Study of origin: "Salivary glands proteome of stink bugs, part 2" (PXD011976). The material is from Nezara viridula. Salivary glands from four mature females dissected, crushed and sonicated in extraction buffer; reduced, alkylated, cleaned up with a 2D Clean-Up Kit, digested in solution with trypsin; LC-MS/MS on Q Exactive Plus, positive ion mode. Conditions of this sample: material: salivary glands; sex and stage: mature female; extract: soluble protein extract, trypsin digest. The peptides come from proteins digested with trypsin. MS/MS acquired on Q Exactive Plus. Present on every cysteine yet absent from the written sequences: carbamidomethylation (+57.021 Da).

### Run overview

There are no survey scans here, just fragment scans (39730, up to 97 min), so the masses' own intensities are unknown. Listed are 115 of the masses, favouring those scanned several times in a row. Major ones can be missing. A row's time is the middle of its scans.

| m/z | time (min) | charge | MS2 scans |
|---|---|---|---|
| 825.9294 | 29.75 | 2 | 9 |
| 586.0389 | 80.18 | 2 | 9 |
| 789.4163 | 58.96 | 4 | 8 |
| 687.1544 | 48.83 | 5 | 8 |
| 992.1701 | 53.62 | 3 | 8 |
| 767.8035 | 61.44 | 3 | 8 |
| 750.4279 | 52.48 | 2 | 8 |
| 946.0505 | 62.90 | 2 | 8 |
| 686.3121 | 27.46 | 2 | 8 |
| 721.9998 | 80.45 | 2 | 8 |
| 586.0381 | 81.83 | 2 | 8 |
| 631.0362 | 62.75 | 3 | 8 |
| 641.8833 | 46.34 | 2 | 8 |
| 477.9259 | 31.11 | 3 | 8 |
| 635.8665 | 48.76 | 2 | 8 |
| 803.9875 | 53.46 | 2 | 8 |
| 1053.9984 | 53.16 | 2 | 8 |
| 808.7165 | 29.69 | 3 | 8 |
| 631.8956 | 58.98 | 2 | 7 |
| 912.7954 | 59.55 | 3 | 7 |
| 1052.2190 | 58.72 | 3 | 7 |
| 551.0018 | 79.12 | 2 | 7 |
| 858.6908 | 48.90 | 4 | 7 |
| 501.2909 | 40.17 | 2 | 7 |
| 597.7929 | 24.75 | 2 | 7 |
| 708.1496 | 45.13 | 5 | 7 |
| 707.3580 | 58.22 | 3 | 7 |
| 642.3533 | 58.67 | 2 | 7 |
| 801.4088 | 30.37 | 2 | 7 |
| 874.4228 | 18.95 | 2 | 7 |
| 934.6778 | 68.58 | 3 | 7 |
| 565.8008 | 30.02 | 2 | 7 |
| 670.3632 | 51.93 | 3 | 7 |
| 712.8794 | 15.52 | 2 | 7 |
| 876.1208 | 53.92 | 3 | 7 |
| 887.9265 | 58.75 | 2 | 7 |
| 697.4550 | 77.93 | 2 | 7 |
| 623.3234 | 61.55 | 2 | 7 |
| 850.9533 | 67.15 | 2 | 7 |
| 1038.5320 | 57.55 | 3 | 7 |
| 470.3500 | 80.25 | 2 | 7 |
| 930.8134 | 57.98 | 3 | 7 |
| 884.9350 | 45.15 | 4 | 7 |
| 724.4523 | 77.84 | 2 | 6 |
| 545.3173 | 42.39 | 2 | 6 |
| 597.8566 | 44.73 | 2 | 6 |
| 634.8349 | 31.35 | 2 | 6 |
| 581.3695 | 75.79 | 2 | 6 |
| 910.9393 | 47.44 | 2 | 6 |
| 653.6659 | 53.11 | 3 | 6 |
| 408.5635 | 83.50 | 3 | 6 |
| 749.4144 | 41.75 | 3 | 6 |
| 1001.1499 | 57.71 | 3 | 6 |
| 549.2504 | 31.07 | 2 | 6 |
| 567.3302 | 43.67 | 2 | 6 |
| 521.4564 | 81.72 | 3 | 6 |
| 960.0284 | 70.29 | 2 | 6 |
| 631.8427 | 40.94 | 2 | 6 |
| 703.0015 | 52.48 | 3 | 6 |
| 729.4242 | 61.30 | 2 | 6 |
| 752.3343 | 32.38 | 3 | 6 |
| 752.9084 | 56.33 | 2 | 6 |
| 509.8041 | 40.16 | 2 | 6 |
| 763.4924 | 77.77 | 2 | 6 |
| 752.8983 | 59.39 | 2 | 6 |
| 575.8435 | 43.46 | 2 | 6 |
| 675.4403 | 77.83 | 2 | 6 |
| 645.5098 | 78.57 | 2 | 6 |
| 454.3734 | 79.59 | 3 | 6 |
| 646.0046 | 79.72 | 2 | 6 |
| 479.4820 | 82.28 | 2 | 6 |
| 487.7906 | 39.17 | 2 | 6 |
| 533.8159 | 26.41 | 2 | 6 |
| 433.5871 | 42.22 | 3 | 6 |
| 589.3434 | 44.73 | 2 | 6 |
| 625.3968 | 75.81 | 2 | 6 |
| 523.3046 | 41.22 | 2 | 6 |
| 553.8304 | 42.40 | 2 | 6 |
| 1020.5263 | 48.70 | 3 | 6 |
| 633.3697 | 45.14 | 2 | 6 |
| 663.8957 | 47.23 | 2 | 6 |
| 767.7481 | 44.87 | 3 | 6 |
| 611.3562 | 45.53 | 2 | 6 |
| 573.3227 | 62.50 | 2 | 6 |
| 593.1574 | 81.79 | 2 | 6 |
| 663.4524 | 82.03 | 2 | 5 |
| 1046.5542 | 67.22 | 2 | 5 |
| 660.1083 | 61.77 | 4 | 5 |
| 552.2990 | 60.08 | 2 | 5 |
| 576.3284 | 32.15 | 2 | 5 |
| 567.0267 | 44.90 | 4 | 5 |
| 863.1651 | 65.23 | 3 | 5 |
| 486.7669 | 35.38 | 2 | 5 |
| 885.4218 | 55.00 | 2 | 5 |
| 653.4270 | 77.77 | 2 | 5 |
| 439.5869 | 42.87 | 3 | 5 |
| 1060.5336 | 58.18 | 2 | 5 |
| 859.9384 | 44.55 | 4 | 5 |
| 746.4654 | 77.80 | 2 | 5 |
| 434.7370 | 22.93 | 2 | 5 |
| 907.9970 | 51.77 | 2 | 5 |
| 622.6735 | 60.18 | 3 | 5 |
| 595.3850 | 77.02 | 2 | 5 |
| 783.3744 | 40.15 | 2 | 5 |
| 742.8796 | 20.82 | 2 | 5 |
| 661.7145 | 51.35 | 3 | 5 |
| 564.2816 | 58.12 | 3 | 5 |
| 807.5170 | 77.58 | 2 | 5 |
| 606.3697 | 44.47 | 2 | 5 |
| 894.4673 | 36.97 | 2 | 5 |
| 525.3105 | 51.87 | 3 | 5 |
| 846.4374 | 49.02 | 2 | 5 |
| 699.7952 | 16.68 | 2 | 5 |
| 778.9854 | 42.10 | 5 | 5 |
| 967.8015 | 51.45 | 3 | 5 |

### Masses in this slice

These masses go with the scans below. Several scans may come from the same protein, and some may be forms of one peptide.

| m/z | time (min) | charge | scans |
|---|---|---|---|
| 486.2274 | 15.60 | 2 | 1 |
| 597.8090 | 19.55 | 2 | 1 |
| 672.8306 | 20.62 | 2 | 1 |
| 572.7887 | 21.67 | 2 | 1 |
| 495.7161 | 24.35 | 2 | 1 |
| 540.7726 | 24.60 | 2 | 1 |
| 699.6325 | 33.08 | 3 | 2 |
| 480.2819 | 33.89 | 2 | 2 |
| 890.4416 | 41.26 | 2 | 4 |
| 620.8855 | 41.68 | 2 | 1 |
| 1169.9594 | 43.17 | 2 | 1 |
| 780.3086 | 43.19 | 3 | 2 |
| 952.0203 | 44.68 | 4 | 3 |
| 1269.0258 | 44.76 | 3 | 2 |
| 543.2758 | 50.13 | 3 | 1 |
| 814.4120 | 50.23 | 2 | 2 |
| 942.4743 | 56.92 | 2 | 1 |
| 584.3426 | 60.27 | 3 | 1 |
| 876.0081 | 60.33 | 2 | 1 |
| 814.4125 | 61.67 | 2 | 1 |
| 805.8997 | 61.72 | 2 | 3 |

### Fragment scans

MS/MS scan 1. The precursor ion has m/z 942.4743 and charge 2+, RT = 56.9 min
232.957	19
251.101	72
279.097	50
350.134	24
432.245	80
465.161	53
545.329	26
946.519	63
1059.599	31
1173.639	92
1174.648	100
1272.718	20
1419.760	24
Assigned peaks: 432.245 -> y4, 545.329 -> y5 +I, 946.519 -> y9, 1059.599 -> y10 +L, 1173.639 -> y11 +N, 1272.718 -> y12 +V, 1419.760 -> y13 +F, 279.097 -> b2 +DY, 350.134 -> b3 +A, 465.161 -> b4 +D, 251.101 -> a2, 1174.648 -> y11+i
Leading candidate: DYADFVNLSSNLIGLDK, 99%

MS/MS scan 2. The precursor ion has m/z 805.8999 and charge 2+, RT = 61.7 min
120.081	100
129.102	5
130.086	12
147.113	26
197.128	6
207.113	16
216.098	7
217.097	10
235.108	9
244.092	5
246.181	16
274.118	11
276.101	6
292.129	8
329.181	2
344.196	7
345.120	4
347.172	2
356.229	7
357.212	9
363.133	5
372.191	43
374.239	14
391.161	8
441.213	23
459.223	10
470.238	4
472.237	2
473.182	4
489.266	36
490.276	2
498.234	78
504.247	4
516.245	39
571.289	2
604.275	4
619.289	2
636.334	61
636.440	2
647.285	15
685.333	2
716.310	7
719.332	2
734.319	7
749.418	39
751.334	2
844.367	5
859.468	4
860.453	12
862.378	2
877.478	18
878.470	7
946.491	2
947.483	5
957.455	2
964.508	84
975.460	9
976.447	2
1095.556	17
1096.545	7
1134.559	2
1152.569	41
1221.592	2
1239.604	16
Assigned peaks: 147.113 -> y1 +K, 246.181 -> y2 +V, 374.239 -> y3 +Q, 489.266 -> y4 +D, 636.334 -> y5 +F, 749.418 -> y6 +I, 877.478 -> y7 +Q, 964.508 -> y8 +S, 1095.556 -> y9 +M, 1152.569 -> y10 +G, 1239.604 -> y11 +S, 372.191 -> b3 +[-17.0265]-QIF, 459.223 -> b4 +S, 516.245 -> b5 +G, 647.285 -> b6 +M, 734.319 -> b7 +S, 862.378 -> b8 +Q, 975.460 -> b9 +I, 129.102 -> y1-H2O, 130.086 -> y1-NH3, 356.229 -> y3-H2O, 357.212 -> y3-NH3, 472.237 -> y4-NH3, 859.468 -> y7-H2O, 860.453 -> y7-NH3, 946.491 -> y8-H2O, 947.483 -> y8-NH3, 1134.559 -> y10-H2O, 1221.592 -> y11-H2O, 207.113 -> b2-H2O, 441.213 -> b4-H2O, 498.234 -> b5-H2O, 716.310 -> b7-H2O, 844.367 -> b8-H2O, 957.455 -> b9-H2O, 197.128 -> a2, 344.196 -> a3, 619.289 -> a6, 216.098 -> internal SQ, 217.097 -> internal FS-H2O, 235.108 -> internal FS, 244.092 -> internal DQ, 274.118 -> internal FSG-H2O, 276.101 -> internal SGM, 292.129 -> internal FSG, 329.181 -> internal SQI, 363.133 -> internal SGMS, 391.161 -> internal FDQ, 504.247 -> internal QIFD, 120.081 -> Imm-F
Leading candidate: [-17.0265]-QIFSGMSQIFDQVK, 99%

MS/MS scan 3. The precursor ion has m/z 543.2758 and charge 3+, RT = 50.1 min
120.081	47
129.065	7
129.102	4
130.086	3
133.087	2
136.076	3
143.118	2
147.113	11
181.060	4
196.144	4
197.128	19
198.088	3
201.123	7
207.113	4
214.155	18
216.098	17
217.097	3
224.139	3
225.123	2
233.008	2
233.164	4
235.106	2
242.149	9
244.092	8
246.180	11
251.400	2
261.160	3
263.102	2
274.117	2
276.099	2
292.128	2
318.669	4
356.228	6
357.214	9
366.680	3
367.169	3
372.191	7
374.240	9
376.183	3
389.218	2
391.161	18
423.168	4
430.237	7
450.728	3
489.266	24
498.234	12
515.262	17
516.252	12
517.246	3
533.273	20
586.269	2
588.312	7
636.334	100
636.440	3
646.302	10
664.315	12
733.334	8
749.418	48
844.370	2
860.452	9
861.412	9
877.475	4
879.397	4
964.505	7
Compared with scan 2, this peptide measures about 17.02 Da heavier. Recurring here: that scan's y1, y2, y3, y4, y5, y6, y7 and y8. Shifted by that mass: scan 2's b3 to 389.218, b5 to 533.273, b6 to 664.315, b8 to 879.397.
Assigned peaks: 147.113 -> y1 +K, 246.180 -> y2 +V, 374.240 -> y3 +Q, 489.266 -> y4 +D, 636.334 -> y5 +F, 318.669 -> y5^2, 749.418 -> y6 +I, 877.475 -> y7 +Q, 964.505 -> y8 +S, 242.149 -> b2 +QI, 389.218 -> b3 +F, 533.273 -> b5 +SG, 664.315 -> b6 +M, 879.397 -> b8 +SQ, 129.102 -> y1-H2O, 130.086 -> y1-NH3, 356.228 -> y3-H2O, 357.214 -> y3-NH3, 860.452 -> y7-NH3, 430.237 -> y7-H2O^2, 224.139 -> b2-H2O, 225.123 -> b2-NH3, 372.191 -> b3-NH3, 515.262 -> b5-H2O, 646.302 -> b6-H2O, 733.334 -> b7-H2O, 214.155 -> a2, 198.088 -> internal SQ-H2O, 207.113 -> internal FS-CO, 216.098 -> internal SQ, 217.097 -> internal FS-H2O, 233.164 -> internal IF-CO, 235.106 -> internal FS, 244.092 -> internal DQ, 261.160 -> internal IF, 263.102 -> internal FD, 274.117 -> internal FSG-H2O, 276.099 -> internal SGM, 292.128 -> internal FSG, 376.183 -> internal IFD, 391.161 -> internal FDQ, 423.168 -> internal FSGM, 120.081 -> Imm-F
Leading candidate: QIFSGMSQIFDQVK, 99%

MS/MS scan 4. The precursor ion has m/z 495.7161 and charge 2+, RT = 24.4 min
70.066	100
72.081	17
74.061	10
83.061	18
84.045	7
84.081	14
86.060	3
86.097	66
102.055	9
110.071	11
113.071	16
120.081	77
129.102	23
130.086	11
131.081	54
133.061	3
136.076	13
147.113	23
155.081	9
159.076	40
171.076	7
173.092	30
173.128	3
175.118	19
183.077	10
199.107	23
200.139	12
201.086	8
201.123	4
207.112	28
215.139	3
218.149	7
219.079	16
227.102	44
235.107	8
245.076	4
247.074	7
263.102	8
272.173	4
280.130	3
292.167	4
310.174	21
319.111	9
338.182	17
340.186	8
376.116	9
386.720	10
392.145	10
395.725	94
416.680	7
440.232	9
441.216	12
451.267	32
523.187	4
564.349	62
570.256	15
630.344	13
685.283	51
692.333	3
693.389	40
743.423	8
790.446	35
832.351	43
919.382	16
Assigned peaks: 147.113 -> y1 +K, 310.174 -> y2 +Y, 441.216 -> y3 +M, 570.256 -> y4 +E, 685.283 -> y5 +D, 832.351 -> y6 +F, 416.680 -> y6^2, 919.382 -> y7 +S, 159.076 -> b2 +AS, 129.102 -> y1-H2O, 130.086 -> y1-NH3, 292.167 -> y2-H2O, 131.081 -> a2, 376.116 -> internal DEM, 392.145 -> internal FDE, 523.187 -> internal FDEM, 84.045 -> Imm-E-H2O, 84.081 -> Imm-K-NH3, 102.055 -> Imm-E, 120.081 -> Imm-F, 136.076 -> Imm-Y
Leading candidate: ASFDEMYK, 99%
Apparently also in the isolation window: EAPEIIYR/2 at m/z 495.77, with 175.118 -> y1, 201.086 -> b2, 338.182 -> y2, 451.267 -> y3, 564.349 -> y4, 693.389 -> y5, 790.446 -> y6

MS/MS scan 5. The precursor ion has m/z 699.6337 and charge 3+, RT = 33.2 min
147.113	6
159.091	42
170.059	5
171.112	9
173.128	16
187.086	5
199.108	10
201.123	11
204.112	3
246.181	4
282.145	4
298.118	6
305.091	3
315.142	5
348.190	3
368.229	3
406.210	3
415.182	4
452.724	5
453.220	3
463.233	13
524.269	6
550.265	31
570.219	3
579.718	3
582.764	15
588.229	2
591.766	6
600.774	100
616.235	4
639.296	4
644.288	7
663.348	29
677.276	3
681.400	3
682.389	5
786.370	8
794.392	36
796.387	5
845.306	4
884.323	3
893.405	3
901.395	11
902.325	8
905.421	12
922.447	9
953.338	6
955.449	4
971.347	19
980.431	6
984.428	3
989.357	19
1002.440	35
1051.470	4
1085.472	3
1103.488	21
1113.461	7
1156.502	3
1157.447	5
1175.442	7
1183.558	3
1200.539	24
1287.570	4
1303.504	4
Assigned peaks: 147.113 -> y1 +K, 246.181 -> y2 +V, 406.210 -> y3 +C, 463.233 -> y4 +G, 550.265 -> y5 +S, 663.348 -> y6 +L, 794.392 -> y7 +M, 922.447 -> y8 +Q, 984.428 -> y17^2, 616.235 -> b5, 845.306 -> b7 +ND, 902.325 -> b8 +G, 989.357 -> b9 +S, 1175.442 -> b10 +W, 588.229 -> b10^2, 1303.504 -> b11 +Q, 905.421 -> y8-NH3, 452.724 -> y8-H2O^2, 453.220 -> y8-NH3^2, 884.323 -> b8-H2O, 971.347 -> b9-H2O, 173.128 -> internal LS-CO, 201.123 -> internal LS, 305.091 -> internal SGC, 159.091 -> Imm-W
Leading candidate: EYDHANDGSWQMLSGCVK, 99%

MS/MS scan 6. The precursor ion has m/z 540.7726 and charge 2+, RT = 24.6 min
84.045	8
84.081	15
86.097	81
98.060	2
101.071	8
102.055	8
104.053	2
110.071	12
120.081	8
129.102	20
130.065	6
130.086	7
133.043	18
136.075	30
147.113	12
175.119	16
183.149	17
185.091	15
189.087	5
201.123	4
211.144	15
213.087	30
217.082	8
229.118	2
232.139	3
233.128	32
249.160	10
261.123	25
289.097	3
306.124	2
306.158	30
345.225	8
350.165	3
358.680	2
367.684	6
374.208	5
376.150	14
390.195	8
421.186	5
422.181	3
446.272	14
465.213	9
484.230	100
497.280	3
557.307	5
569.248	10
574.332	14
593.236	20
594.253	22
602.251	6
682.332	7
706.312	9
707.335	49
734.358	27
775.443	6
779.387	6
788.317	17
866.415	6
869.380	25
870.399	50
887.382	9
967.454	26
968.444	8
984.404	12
Assigned peaks: 147.113 -> y1 +K, 465.213 -> y4 +CSA, 594.253 -> y5 +E, 707.335 -> y6 +I, 870.399 -> y7 +Y, 967.454 -> y8 +P, 484.230 -> y8^2, 211.144 -> b2 +IP, 374.208 -> b3 +Y, 129.102 -> y1-H2O, 130.086 -> y1-NH3, 201.123 -> y2-NH3, 183.149 -> a2, 233.128 -> internal PY-CO, 261.123 -> internal PY, 84.045 -> Imm-E-H2O, 84.081 -> Imm-K-NH3, 86.097 -> Imm-L/I, 102.055 -> Imm-E, 133.043 -> Imm-C(cam), 136.075 -> Imm-Y
Leading candidate: IPYIECSAK, 99%
Apparently also in the isolation window: KGDDWEGVCQTGIR/3 at m/z 540.92, with 175.119 -> y1, 345.225 -> y3, 446.272 -> y4, 574.332 -> y5, 602.251 -> b5, 734.358 -> y6, 788.317 -> b7, 887.382 -> b8

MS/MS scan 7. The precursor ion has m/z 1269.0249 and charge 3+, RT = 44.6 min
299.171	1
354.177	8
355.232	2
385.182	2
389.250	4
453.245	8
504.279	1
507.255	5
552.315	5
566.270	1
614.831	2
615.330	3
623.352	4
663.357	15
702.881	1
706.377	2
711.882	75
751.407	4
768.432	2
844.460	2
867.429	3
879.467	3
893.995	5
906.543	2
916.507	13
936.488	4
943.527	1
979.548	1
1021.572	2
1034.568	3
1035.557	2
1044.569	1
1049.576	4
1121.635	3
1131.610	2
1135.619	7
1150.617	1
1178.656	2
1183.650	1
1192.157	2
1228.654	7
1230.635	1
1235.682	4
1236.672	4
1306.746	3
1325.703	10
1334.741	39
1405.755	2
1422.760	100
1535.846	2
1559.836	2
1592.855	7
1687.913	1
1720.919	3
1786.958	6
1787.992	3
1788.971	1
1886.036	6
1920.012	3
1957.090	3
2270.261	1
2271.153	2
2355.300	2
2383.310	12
Assigned peaks: 389.250 -> y3 +TIR, 504.279 -> y4 +D, 706.377 -> y6 +TT, 916.507 -> y8 +PL, 1044.569 -> y9 +Q, 1131.610 -> y10 +S, 1228.654 -> y11 +P, 614.831 -> y11^2, 1325.703 -> y12 +P, 663.357 -> y12^2, 1422.760 -> y13 +P, 711.882 -> y13^2, 1535.846 -> y14 +L, 768.432 -> y14^2, 1592.855 -> y15 +G, 1720.919 -> y16 +Q, 1920.012 -> y18 +AQ, 355.232 -> b4, 906.543 -> b9, 1121.635 -> b11 +QS, 1178.656 -> b12 +G, 1235.682 -> b13 +G, 1334.741 -> b14 +V, 1559.836 -> b16 +PQ, 1687.913 -> b17 +Q, 844.460 -> b17^2, 1786.958 -> b18 +V, 893.995 -> b18^2, 1886.036 -> b19 +V, 943.527 -> b19^2, 1957.090 -> b20 +A, 1135.619 -> b23^2 +QQG, 2383.310 -> b24 +L, 1192.157 -> b24^2, 702.881 -> y13-H2O^2, 552.315 -> b11-H2O^2, 1034.568 -> b21-NH3^2, 1183.650 -> b24-NH3^2, 1306.746 -> a14, 299.171 -> internal VAQ, 354.177 -> internal PQQ, 385.182 -> internal AQQG, 453.245 -> internal VPQQ, 507.255 -> internal PPPSQ, 623.352 -> internal PQQVVA, 615.330 -> y11^2+i
Leading candidate: ALGLISTLHQSGGVPQQVVAQQGLPPPSQPLTTDTIR, 99%

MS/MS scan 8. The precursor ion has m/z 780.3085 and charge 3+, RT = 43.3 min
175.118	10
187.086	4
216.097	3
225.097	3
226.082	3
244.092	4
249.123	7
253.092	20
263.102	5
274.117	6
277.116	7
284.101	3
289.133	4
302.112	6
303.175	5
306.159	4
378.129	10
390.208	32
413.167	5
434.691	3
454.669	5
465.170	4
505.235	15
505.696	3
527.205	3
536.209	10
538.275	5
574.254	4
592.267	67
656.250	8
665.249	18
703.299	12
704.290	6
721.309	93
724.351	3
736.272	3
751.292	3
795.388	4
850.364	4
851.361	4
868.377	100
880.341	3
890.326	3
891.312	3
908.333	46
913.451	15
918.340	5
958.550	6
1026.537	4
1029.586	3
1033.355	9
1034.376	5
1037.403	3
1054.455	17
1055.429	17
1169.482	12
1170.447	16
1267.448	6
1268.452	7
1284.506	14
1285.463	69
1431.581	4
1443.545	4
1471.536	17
Assigned peaks: 175.118 -> y1 +R, 303.175 -> y2 +Q, 390.208 -> y3 +S, 505.235 -> y4 +D, 592.267 -> y5 +S, 721.309 -> y6 +E, 868.377 -> y7 +F, 434.691 -> y7^2, 1054.455 -> y8 +W, 1169.482 -> y9 +D, 1284.506 -> y10 +D, 1431.581 -> y11 +F, 253.092 -> b2 +DH, 465.170 -> b4 +PD, 536.209 -> b5 +A, 665.249 -> b6 +E, 908.333 -> b8 +NE, 454.669 -> b8^2, 1285.463 -> b11 +FDD, 1471.536 -> b12 +W, 736.272 -> b12^2, 574.254 -> y5-H2O, 703.299 -> y6-H2O, 850.364 -> y7-H2O, 890.326 -> b8-H2O, 891.312 -> b8-NH3, 1267.448 -> b11-H2O, 225.097 -> a2, 880.341 -> a8, 1443.545 -> a12, 216.097 -> internal SQ, 226.082 -> internal EN-H2O, 244.092 -> internal EN, 249.123 -> internal EF-CO, 263.102 -> internal FD, 274.117 -> internal DW-CO, 277.116 -> internal EF, 302.112 -> internal DW, 378.129 -> internal FDD, 413.167 -> internal PDAE, 527.205 -> internal PDAEN, 656.250 -> internal PDAENE, 1268.452 -> b11-H2O+i
Leading candidate: DHPDAENEFDDWFESDSQR, 99%

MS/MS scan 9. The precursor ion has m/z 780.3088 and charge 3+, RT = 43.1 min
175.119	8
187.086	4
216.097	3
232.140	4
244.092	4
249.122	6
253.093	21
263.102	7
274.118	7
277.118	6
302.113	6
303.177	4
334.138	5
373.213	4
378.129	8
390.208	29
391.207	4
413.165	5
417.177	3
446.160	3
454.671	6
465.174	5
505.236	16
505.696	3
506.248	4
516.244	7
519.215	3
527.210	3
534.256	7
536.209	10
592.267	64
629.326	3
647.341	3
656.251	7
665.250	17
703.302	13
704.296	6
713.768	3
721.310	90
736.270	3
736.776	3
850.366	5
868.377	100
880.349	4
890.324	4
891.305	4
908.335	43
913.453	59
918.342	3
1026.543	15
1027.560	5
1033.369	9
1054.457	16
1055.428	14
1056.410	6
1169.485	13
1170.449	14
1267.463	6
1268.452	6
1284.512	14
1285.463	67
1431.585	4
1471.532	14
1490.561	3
Same precursor as scan 8 and at about the same time. Shared peaks include scan 8's y4, y5, y6, y7, y8, y9, y10 and y11.
Assigned peaks: 175.119 -> y1 +R, 303.177 -> y2 +Q, 390.208 -> y3 +S, 505.236 -> y4 +D, 592.267 -> y5 +S, 721.310 -> y6 +E, 868.377 -> y7 +F, 1054.457 -> y8 +W, 1169.485 -> y9 +D, 1284.512 -> y10 +D, 1431.585 -> y11 +F, 253.093 -> b2 +DH, 465.174 -> b4 +PD, 536.209 -> b5 +A, 665.250 -> b6 +E, 908.335 -> b8 +NE, 454.671 -> b8^2, 1285.463 -> b11 +FDD, 1471.532 -> b12 +W, 736.270 -> b12^2, 703.302 -> y6-H2O, 850.366 -> y7-H2O, 519.215 -> y8-NH3^2, 890.324 -> b8-H2O, 891.305 -> b8-NH3, 446.160 -> b8-NH3^2, 216.097 -> internal SQ, 244.092 -> internal EN, 249.122 -> internal EF-CO, 263.102 -> internal FD, 274.118 -> internal DW-CO, 277.118 -> internal EF, 302.113 -> internal DW, 378.129 -> internal FDD, 413.165 -> internal PDAE, 527.210 -> internal PDAEN, 656.251 -> internal PDAENE, 736.776 -> b12^2+i
Leading candidate: DHPDAENEFDDWFESDSQR, 99%

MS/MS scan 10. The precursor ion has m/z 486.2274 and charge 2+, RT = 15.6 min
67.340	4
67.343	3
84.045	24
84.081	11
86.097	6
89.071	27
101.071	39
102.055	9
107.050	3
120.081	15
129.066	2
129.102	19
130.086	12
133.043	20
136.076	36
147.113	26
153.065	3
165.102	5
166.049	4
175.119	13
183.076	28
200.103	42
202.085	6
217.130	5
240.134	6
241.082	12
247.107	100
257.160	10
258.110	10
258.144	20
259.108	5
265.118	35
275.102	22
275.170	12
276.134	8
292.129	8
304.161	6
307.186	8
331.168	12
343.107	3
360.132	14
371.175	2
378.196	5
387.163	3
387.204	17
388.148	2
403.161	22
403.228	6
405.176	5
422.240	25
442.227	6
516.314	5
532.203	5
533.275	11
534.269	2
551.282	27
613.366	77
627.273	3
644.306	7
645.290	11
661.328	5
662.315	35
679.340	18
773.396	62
Assigned peaks: 147.113 -> y1 +K, 275.170 -> y2 +Q, 422.240 -> y3 +F, 551.282 -> y4 +E, 679.340 -> y5 +Q, 129.102 -> y1-H2O, 130.086 -> y1-NH3, 257.160 -> y2-H2O, 258.144 -> y2-NH3, 533.275 -> y4-H2O, 661.328 -> y5-H2O, 662.315 -> y5-NH3, 331.168 -> y5-H2O^2, 275.102 -> b2-H2O, 403.161 -> b3-H2O, 532.203 -> b4-H2O, 102.055 -> a1, 265.118 -> a2, 387.163 -> internal QEF-H2O, 405.176 -> internal QEF, 84.045 -> Imm-E-H2O, 84.081 -> Imm-K-NH3, 101.071 -> Imm-Q, 120.081 -> Imm-F, 136.076 -> Imm-Y
Leading candidate: EYQEFQK, 98%
Apparently also in the isolation window: AQCPIVER/2 at m/z 486.75, with 175.119 -> y1, 200.103 -> b2, 304.161 -> y2, 360.132 -> b3, 403.228 -> y3, 516.314 -> y4, 613.366 -> y5, 773.396 -> y6

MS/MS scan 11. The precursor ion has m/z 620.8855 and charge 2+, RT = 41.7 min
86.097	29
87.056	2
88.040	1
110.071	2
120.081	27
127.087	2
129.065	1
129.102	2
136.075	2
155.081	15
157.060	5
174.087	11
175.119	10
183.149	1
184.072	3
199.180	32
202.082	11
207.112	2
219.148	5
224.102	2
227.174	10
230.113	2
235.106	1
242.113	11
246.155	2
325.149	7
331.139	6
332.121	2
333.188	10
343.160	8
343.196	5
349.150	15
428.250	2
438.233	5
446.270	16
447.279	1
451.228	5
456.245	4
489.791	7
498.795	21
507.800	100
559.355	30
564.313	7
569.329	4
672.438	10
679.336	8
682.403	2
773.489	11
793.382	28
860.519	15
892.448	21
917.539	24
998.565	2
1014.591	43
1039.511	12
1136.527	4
Assigned peaks: 175.119 -> y1 +R, 559.355 -> y5, 672.438 -> y6 +I, 456.245 -> b4, 569.329 -> b5 +I, 438.233 -> b4-H2O, 428.250 -> a4, 86.097 -> Imm-L/I
Leading candidate: KEPTIIVTALR, 75%

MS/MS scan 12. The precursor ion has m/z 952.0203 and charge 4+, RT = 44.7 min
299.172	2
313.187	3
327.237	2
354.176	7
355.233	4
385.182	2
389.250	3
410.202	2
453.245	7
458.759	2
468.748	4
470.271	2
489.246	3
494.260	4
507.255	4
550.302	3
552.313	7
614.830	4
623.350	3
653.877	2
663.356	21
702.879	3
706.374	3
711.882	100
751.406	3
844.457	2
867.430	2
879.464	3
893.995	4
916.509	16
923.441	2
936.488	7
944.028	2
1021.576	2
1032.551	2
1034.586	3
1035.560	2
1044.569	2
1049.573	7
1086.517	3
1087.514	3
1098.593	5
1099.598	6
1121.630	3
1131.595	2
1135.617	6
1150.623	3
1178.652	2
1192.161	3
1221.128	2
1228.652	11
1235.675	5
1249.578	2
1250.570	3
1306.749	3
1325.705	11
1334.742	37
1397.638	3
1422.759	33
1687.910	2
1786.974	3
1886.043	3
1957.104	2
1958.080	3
Same neutral mass as scan 7, in a different charge state and at about the same time. The peaks in common include that scan's y9, y10, y11, y11^2, y12, y12^2, y13 and y13^2.
Assigned peaks: 389.250 -> y3 +TIR, 706.374 -> y6 +TTD, 916.509 -> y8 +PL, 458.759 -> y8^2, 1044.569 -> y9 +Q, 1131.595 -> y10 +S, 1228.652 -> y11 +P, 614.830 -> y11^2, 1325.705 -> y12 +P, 663.356 -> y12^2, 1422.759 -> y13 +P, 711.882 -> y13^2, 355.233 -> b4, 1121.630 -> b11, 1178.652 -> b12 +G, 1235.675 -> b13 +G, 1334.742 -> b14 +V, 1687.910 -> b17 +PQQ, 844.457 -> b17^2, 1786.974 -> b18 +V, 893.995 -> b18^2, 1886.043 -> b19 +V, 1135.617 -> b23^2, 1192.161 -> b24^2 +L, 702.879 -> y13-H2O^2, 552.313 -> b11-H2O^2, 1098.593 -> b22-NH3^2, 327.237 -> a4, 1306.749 -> a14, 299.172 -> internal VAQ, 354.176 -> internal PQQ, 385.182 -> internal AQQG, 410.202 -> internal PPSQ, 453.245 -> internal VPQQ, 507.255 -> internal PPPSQ, 623.350 -> internal PQQVVA
Leading candidate: ALGLISTLHQSGGVPQQVVAQQGLPPPSQPLTTDTIR, 99%

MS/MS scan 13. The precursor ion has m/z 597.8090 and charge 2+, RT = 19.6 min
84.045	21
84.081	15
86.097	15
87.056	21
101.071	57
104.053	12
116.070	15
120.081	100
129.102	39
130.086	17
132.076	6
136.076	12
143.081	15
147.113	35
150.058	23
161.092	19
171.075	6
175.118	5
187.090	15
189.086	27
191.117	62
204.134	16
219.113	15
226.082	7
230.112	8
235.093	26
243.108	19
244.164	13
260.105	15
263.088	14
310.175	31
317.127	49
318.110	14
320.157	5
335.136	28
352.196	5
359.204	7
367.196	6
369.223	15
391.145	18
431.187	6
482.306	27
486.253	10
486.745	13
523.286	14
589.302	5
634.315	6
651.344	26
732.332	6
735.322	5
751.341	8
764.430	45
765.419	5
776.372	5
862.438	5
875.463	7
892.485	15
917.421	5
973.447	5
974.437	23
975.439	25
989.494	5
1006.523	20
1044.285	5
Assigned peaks: 147.113 -> y1 +K, 310.175 -> y2 +Y, 523.286 -> y4 +NV, 651.344 -> y5 +Q, 764.430 -> y6 +L, 892.485 -> y7 +Q, 1006.523 -> y8 +N, 189.086 -> b2 +ST, 431.187 -> b4 +NQ, 129.102 -> y1-H2O, 130.086 -> y1-NH3, 634.315 -> y5-NH3, 875.463 -> y7-NH3, 989.494 -> y8-NH3, 171.075 -> b2-H2O, 161.092 -> a2, 84.045 -> Imm-Q-NH3, 84.081 -> Imm-K-NH3, 86.097 -> Imm-L/I, 87.056 -> Imm-N, 101.071 -> Imm-Q, 136.076 -> Imm-Y
Leading candidate: STNQLQNVYK, 99%

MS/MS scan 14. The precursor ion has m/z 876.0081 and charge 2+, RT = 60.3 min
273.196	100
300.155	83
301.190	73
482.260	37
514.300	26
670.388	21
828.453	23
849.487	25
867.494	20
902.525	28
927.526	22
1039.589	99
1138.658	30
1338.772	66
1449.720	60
Assigned peaks: 902.525 -> y8, 1039.589 -> y9 +H, 1138.658 -> y10 +V, 1338.772 -> y12 +SL, 300.155 -> b3 +DAI, 849.487 -> b8, 482.260 -> b5-H2O, 867.494 -> prec-NH3^2
Leading candidate: DAIISLVHLLQATTQK, 90%

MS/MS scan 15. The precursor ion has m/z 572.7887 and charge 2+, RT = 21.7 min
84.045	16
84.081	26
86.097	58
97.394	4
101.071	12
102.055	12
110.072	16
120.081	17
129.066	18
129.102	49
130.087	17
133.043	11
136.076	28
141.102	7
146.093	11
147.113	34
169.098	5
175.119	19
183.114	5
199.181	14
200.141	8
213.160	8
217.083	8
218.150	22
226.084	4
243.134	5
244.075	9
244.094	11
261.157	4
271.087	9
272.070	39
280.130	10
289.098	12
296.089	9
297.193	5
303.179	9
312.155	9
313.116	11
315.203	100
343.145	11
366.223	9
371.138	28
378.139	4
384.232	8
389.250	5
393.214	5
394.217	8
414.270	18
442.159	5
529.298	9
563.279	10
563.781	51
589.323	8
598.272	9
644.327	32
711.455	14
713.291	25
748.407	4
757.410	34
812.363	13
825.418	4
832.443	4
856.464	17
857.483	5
Assigned peaks: 147.113 -> y1 +K, 218.150 -> y2 +A, 315.203 -> y3 +P, 414.270 -> y4 +V, 529.298 -> y5 +D, 644.327 -> y6 +D, 757.410 -> y7 +I, 289.098 -> b2 +QC, 129.102 -> y1-H2O, 130.087 -> y1-NH3, 200.141 -> y2-H2O, 297.193 -> y3-H2O, 271.087 -> b2-H2O, 272.070 -> b2-NH3, 371.138 -> b3-NH3, 598.272 -> b5-H2O, 713.291 -> b6-H2O, 812.363 -> b7-H2O, 101.071 -> a1, 563.781 -> prec-H2O^2, 141.102 -> internal PA-CO, 169.098 -> internal PA, 213.160 -> internal VI, 312.155 -> internal DVP, 84.045 -> Imm-Q-NH3, 84.081 -> Imm-K-NH3, 86.097 -> Imm-L/I, 133.043 -> Imm-C(cam)
Leading candidate: QCVIDDVPAK, 99%

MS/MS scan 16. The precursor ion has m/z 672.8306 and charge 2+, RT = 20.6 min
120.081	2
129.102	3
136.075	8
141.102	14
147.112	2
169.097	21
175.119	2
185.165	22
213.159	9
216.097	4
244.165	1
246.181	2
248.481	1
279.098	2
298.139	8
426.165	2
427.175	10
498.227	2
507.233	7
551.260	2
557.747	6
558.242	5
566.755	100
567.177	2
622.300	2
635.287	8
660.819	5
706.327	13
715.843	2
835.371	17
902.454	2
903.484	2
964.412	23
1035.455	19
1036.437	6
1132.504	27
Assigned peaks: 175.119 -> y1 +R, 507.233 -> y4 +NMS, 635.287 -> y5 +Q, 706.327 -> y6 +A, 835.371 -> y7 +E, 964.412 -> y8 +E, 1035.455 -> y9 +A, 1132.504 -> y10 +P, 566.755 -> y10^2, 213.159 -> b2 +LV, 557.747 -> y10-H2O^2, 558.242 -> y10-NH3^2, 185.165 -> a2, 141.102 -> internal PA-CO, 169.097 -> internal PA, 298.139 -> internal PAE
Leading candidate: LVPAEEAQNMSR, 99%

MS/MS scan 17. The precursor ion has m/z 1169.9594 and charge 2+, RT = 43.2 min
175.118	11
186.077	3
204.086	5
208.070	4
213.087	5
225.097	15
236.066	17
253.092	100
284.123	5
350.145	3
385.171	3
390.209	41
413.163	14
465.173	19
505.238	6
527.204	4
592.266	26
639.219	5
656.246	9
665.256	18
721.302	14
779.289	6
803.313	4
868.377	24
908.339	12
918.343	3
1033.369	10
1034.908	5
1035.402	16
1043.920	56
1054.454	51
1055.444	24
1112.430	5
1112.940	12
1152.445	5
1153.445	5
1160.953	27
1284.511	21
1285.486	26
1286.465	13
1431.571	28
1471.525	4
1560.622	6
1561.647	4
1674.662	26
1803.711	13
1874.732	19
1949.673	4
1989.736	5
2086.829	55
Same neutral mass as scan 9, at another charge and at about the same time. Recurring here: scan 9's y3, y4, y5, y6, y7, y8, y10 and y11.
Assigned peaks: 175.118 -> y1 +R, 390.209 -> y3 +SQ, 505.238 -> y4 +D, 592.266 -> y5 +S, 721.302 -> y6 +E, 868.377 -> y7 +F, 1054.454 -> y8 +W, 1284.511 -> y10 +DD, 1431.571 -> y11 +F, 1560.622 -> y12 +E, 1674.662 -> y13 +N, 1803.711 -> y14 +E, 1874.732 -> y15 +A, 1989.736 -> y16 +D, 2086.829 -> y17 +P, 1043.920 -> y17^2, 1112.430 -> y18^2 +H, 253.092 -> b2 +DH, 350.145 -> b3 +P, 465.173 -> b4 +D, 665.256 -> b6 +AE, 779.289 -> b7 +N, 908.339 -> b8 +E, 1285.486 -> b11 +FDD, 1471.525 -> b12 +W, 1949.673 -> b16, 1034.908 -> y17-H2O^2, 1035.402 -> y17-NH3^2, 1152.445 -> b10-H2O, 225.097 -> a2, 1160.953 -> prec-H2O^2, 213.087 -> internal PD, 284.123 -> internal PDA, 413.163 -> internal PDAE, 527.204 -> internal PDAEN, 656.246 -> internal PDAENE, 1112.940 -> y18^2+i, 1153.445 -> b10-H2O+i
Leading candidate: DHPDAENEFDDWFESDSQR, 99%

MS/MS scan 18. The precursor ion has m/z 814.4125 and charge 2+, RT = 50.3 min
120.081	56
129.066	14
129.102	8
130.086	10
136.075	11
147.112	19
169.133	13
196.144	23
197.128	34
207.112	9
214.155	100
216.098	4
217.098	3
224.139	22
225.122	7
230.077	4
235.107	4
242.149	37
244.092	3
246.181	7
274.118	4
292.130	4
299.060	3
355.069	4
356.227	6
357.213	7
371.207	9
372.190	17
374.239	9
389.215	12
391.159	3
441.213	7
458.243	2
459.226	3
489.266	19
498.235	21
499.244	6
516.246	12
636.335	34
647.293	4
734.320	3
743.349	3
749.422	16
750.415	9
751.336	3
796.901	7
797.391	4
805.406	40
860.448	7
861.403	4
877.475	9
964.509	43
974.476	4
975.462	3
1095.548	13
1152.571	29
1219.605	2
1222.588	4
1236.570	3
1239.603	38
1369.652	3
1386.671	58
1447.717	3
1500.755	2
Same neutral mass as scan 3, in a different charge state and at about the same time. Recurring here: that scan's y1, y2, y3, y4, y5, y6, y7 and y8.
Assigned peaks: 147.112 -> y1 +K, 246.181 -> y2 +V, 374.239 -> y3 +Q, 489.266 -> y4 +D, 636.335 -> y5 +F, 749.422 -> y6 +I, 877.475 -> y7 +Q, 964.509 -> y8 +S, 1095.548 -> y9 +M, 1152.571 -> y10 +G, 1239.603 -> y11 +S, 1386.671 -> y12 +F, 242.149 -> b2 +QI, 389.215 -> b3 +F, 129.102 -> y1-H2O, 130.086 -> y1-NH3, 356.227 -> y3-H2O, 357.213 -> y3-NH3, 860.448 -> y7-NH3, 1369.652 -> y12-NH3, 224.139 -> b2-H2O, 225.122 -> b2-NH3, 371.207 -> b3-H2O, 372.190 -> b3-NH3, 458.243 -> b4-H2O, 459.226 -> b4-NH3, 516.246 -> b5-NH3, 734.320 -> b7-NH3, 974.476 -> b9-H2O, 975.462 -> b9-NH3, 1236.570 -> b11-H2O, 214.155 -> a2, 805.406 -> prec-H2O^2, 207.112 -> internal FS-CO, 216.098 -> internal SQ, 217.098 -> internal FS-H2O, 235.107 -> internal FS, 244.092 -> internal DQ, 274.118 -> internal FSG-H2O, 292.130 -> internal FSG, 391.159 -> internal FDQ, 120.081 -> Imm-F
Leading candidate: QIFSGMSQIFDQVK, 99%

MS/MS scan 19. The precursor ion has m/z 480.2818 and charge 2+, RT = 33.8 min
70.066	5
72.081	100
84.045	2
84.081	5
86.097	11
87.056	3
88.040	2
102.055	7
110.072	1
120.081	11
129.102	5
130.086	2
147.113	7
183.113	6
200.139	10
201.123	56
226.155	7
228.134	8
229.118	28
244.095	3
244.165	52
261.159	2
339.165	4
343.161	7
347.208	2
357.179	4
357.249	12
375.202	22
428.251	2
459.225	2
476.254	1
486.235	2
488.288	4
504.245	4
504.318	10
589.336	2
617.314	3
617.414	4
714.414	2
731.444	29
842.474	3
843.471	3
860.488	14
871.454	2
Assigned peaks: 147.113 -> y1 +K, 244.165 -> y2 +P, 357.249 -> y3 +L, 504.318 -> y4 +F, 731.444 -> y6 +NL, 860.488 -> y7 +E, 229.118 -> b2 +VE, 343.161 -> b3 +N, 129.102 -> y1-H2O, 130.086 -> y1-NH3, 226.155 -> y2-H2O, 714.414 -> y6-NH3, 842.474 -> y7-H2O, 201.123 -> a2, 200.139 -> internal NL-CO, 228.134 -> internal NL, 244.095 -> internal EN, 261.159 -> internal LF, 339.165 -> internal ENL-H2O, 357.179 -> internal ENL, 375.202 -> internal NLF, 488.288 -> internal NLFL, 504.245 -> internal ENLF, 70.066 -> Imm-P, 72.081 -> Imm-V, 84.045 -> Imm-E-H2O, 84.081 -> Imm-K-NH3, 86.097 -> Imm-L/I, 87.056 -> Imm-N, 102.055 -> Imm-E, 120.081 -> Imm-F
Leading candidate: VENLFLPK, 99%

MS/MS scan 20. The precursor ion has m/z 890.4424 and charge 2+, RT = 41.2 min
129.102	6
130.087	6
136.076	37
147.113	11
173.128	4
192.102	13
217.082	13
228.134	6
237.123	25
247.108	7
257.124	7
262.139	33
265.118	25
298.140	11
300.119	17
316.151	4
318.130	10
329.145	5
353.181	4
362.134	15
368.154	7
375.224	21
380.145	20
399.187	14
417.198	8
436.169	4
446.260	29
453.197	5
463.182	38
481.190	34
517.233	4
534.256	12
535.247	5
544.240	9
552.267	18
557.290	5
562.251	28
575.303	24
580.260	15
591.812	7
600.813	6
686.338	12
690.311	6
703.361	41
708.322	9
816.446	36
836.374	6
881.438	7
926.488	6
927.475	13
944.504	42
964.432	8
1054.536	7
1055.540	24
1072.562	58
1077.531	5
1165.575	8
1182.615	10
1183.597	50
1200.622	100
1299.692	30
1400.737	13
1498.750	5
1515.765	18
Assigned peaks: -
Leading candidate: unassigned

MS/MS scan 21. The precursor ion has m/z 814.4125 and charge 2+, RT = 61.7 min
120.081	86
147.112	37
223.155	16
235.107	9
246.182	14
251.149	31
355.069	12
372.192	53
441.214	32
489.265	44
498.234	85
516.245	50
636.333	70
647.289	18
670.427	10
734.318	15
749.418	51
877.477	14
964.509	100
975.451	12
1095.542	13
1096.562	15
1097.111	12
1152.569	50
Same precursor as scan 18, but 11 min later. Shared peaks include that scan's y2, y4, y5, y6, y7, y8, y9 and y10.
Assigned peaks: 147.112 -> y1 +K, 246.182 -> y2 +V, 489.265 -> y4 +DQ, 636.333 -> y5 +F, 749.418 -> y6 +I, 877.477 -> y7 +Q, 964.509 -> y8 +S, 1095.542 -> y9 +M, 1152.569 -> y10 +G, 372.192 -> b3-NH3, 516.245 -> b5-NH3, 647.289 -> b6-NH3, 734.318 -> b7-NH3, 975.451 -> b9-NH3, 235.107 -> internal FS, 120.081 -> Imm-F
Leading candidate: QIFSGMSQIFDQVK, 99%

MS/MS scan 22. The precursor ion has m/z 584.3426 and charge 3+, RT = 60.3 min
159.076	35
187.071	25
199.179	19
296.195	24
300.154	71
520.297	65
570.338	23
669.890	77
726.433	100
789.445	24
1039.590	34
Assigned peaks: 789.445 -> y7, 1039.590 -> y9 +HL, 520.297 -> y9^2, 669.890 -> y12^2 +SLV, 726.433 -> y13^2 +I, 187.071 -> b2 +DA, 300.154 -> b3 +I, 159.076 -> a2
Leading candidate: DAIISLVHLLQATTQK, 90%

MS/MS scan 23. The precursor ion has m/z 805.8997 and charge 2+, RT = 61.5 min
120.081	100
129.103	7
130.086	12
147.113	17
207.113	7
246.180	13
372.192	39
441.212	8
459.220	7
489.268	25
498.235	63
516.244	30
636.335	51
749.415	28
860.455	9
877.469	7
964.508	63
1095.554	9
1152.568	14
Same precursor as scan 2 and at about the same time. Shared peaks include that scan's y2, y4, y5, y6, y7, y8, y9 and y10.
Assigned peaks: 147.113 -> y1 +K, 246.180 -> y2 +V, 489.268 -> y4 +DQ, 636.335 -> y5 +F, 749.415 -> y6 +I, 877.469 -> y7 +Q, 964.508 -> y8 +S, 1095.554 -> y9 +M, 1152.568 -> y10 +G, 372.192 -> b3 +[-17.0265]-QIF, 459.220 -> b4 +S, 516.244 -> b5 +G, 129.103 -> y1-H2O, 130.086 -> y1-NH3, 860.455 -> y7-NH3, 207.113 -> b2-H2O, 441.212 -> b4-H2O, 498.235 -> b5-H2O, 120.081 -> Imm-F
Leading candidate: [-17.0265]-QIFSGMSQIFDQVK, 99%

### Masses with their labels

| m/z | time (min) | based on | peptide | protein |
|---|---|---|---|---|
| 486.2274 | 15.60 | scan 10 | EYQEFQK | L-type lectin-like domain-containing protein (A0A9P0MVE5) |
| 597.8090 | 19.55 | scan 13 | STNQLQNVYK | Uncharacterized protein (A0A9P0HUN6) |
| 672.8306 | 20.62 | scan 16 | LVPAEEAQNMSR | Ras-like protein 2 (A0A9P0HFG8) |
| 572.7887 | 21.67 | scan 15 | QCVIDDVPAK | Ras-like protein 2 (A0A9P0HFG8) |
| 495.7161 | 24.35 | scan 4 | ASFDEMYK | Ras-like protein 2 (A0A9P0HFG8) |
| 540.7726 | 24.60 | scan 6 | IPYIECSAK | Ras-like protein 2 (A0A9P0HFG8) |
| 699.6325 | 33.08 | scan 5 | EYDHANDGSWQMLSGCVK | L-type lectin-like domain-containing protein (A0A9P0MVE5) |
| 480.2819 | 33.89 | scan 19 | VENLFLPK | L-type lectin-like domain-containing protein (A0A9P0MVE5) |
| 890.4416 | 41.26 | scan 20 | unknown | - |
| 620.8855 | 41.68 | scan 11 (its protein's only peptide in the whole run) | KEPTIIVTALR (uncertain) | Exocyst complex component 3 (A0A9P0EDR3), if the peptide is right (rests on one peptide) |
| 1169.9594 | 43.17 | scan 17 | DHPDAENEFDDWFESDSQR | L-type lectin-like domain-containing protein (A0A9P0MVE5) |
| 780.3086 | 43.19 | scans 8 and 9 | DHPDAENEFDDWFESDSQR | L-type lectin-like domain-containing protein (A0A9P0MVE5) |
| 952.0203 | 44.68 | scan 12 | ALGLISTLHQSGGVPQQVVAQQGLPPPSQPLTTDTIR | L-type lectin-like domain-containing protein (A0A9P0MVE5) |
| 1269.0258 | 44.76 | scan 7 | ALGLISTLHQSGGVPQQVVAQQGLPPPSQPLTTDTIR | L-type lectin-like domain-containing protein (A0A9P0MVE5) |
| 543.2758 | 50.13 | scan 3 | QIFSGMSQIFDQVK | L-type lectin-like domain-containing protein (A0A9P0MVE5) |
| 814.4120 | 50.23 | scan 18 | QIFSGMSQIFDQVK | L-type lectin-like domain-containing protein (A0A9P0MVE5) |
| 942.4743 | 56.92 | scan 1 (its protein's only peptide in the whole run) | DYADFVNLSSNLIGLDK | Conserved oligomeric Golgi complex subunit 2 (A0A9P0HIA2) (rests on one peptide) |
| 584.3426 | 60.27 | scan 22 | DAIISLVHLLQATTQK | Uncharacterized protein (A0A9P0HUN6) |
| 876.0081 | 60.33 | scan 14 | DAIISLVHLLQATTQK | Uncharacterized protein (A0A9P0HUN6) |
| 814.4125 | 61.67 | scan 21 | QIFSGMSQIFDQVK | L-type lectin-like domain-containing protein (A0A9P0MVE5) |
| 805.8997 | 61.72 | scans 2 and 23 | [-17.0265]-QIFSGMSQIFDQVK | L-type lectin-like domain-containing protein (A0A9P0MVE5) |

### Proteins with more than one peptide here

- Scans 2, 3, 5, 7, 8, 9, 10, 12, 17, 18, 19, 21 and 23: 6 peptides of L-type lectin-like domain-containing protein (NEZAVI_LOCUS12442, A0A9P0MVE5). These scans cover residues 10-27, 68-75, 130-136, 148-166, 170-183 and 199-235 of its 348 residues.
- Scans 4, 6, 15 and 16: 4 peptides of Ras-like protein 2 (NEZAVI_LOCUS10105, A0A9P0HFG8). These scans cover residues 81-90, 126-133, 163-174 and 178-186 of its 227 residues.
- Scans 13, 14 and 22: 2 peptides of Uncharacterized protein (NEZAVI_LOCUS15653, A0A9P0HUN6). These scans cover residues 38-53 and 269-278 of its 501 residues.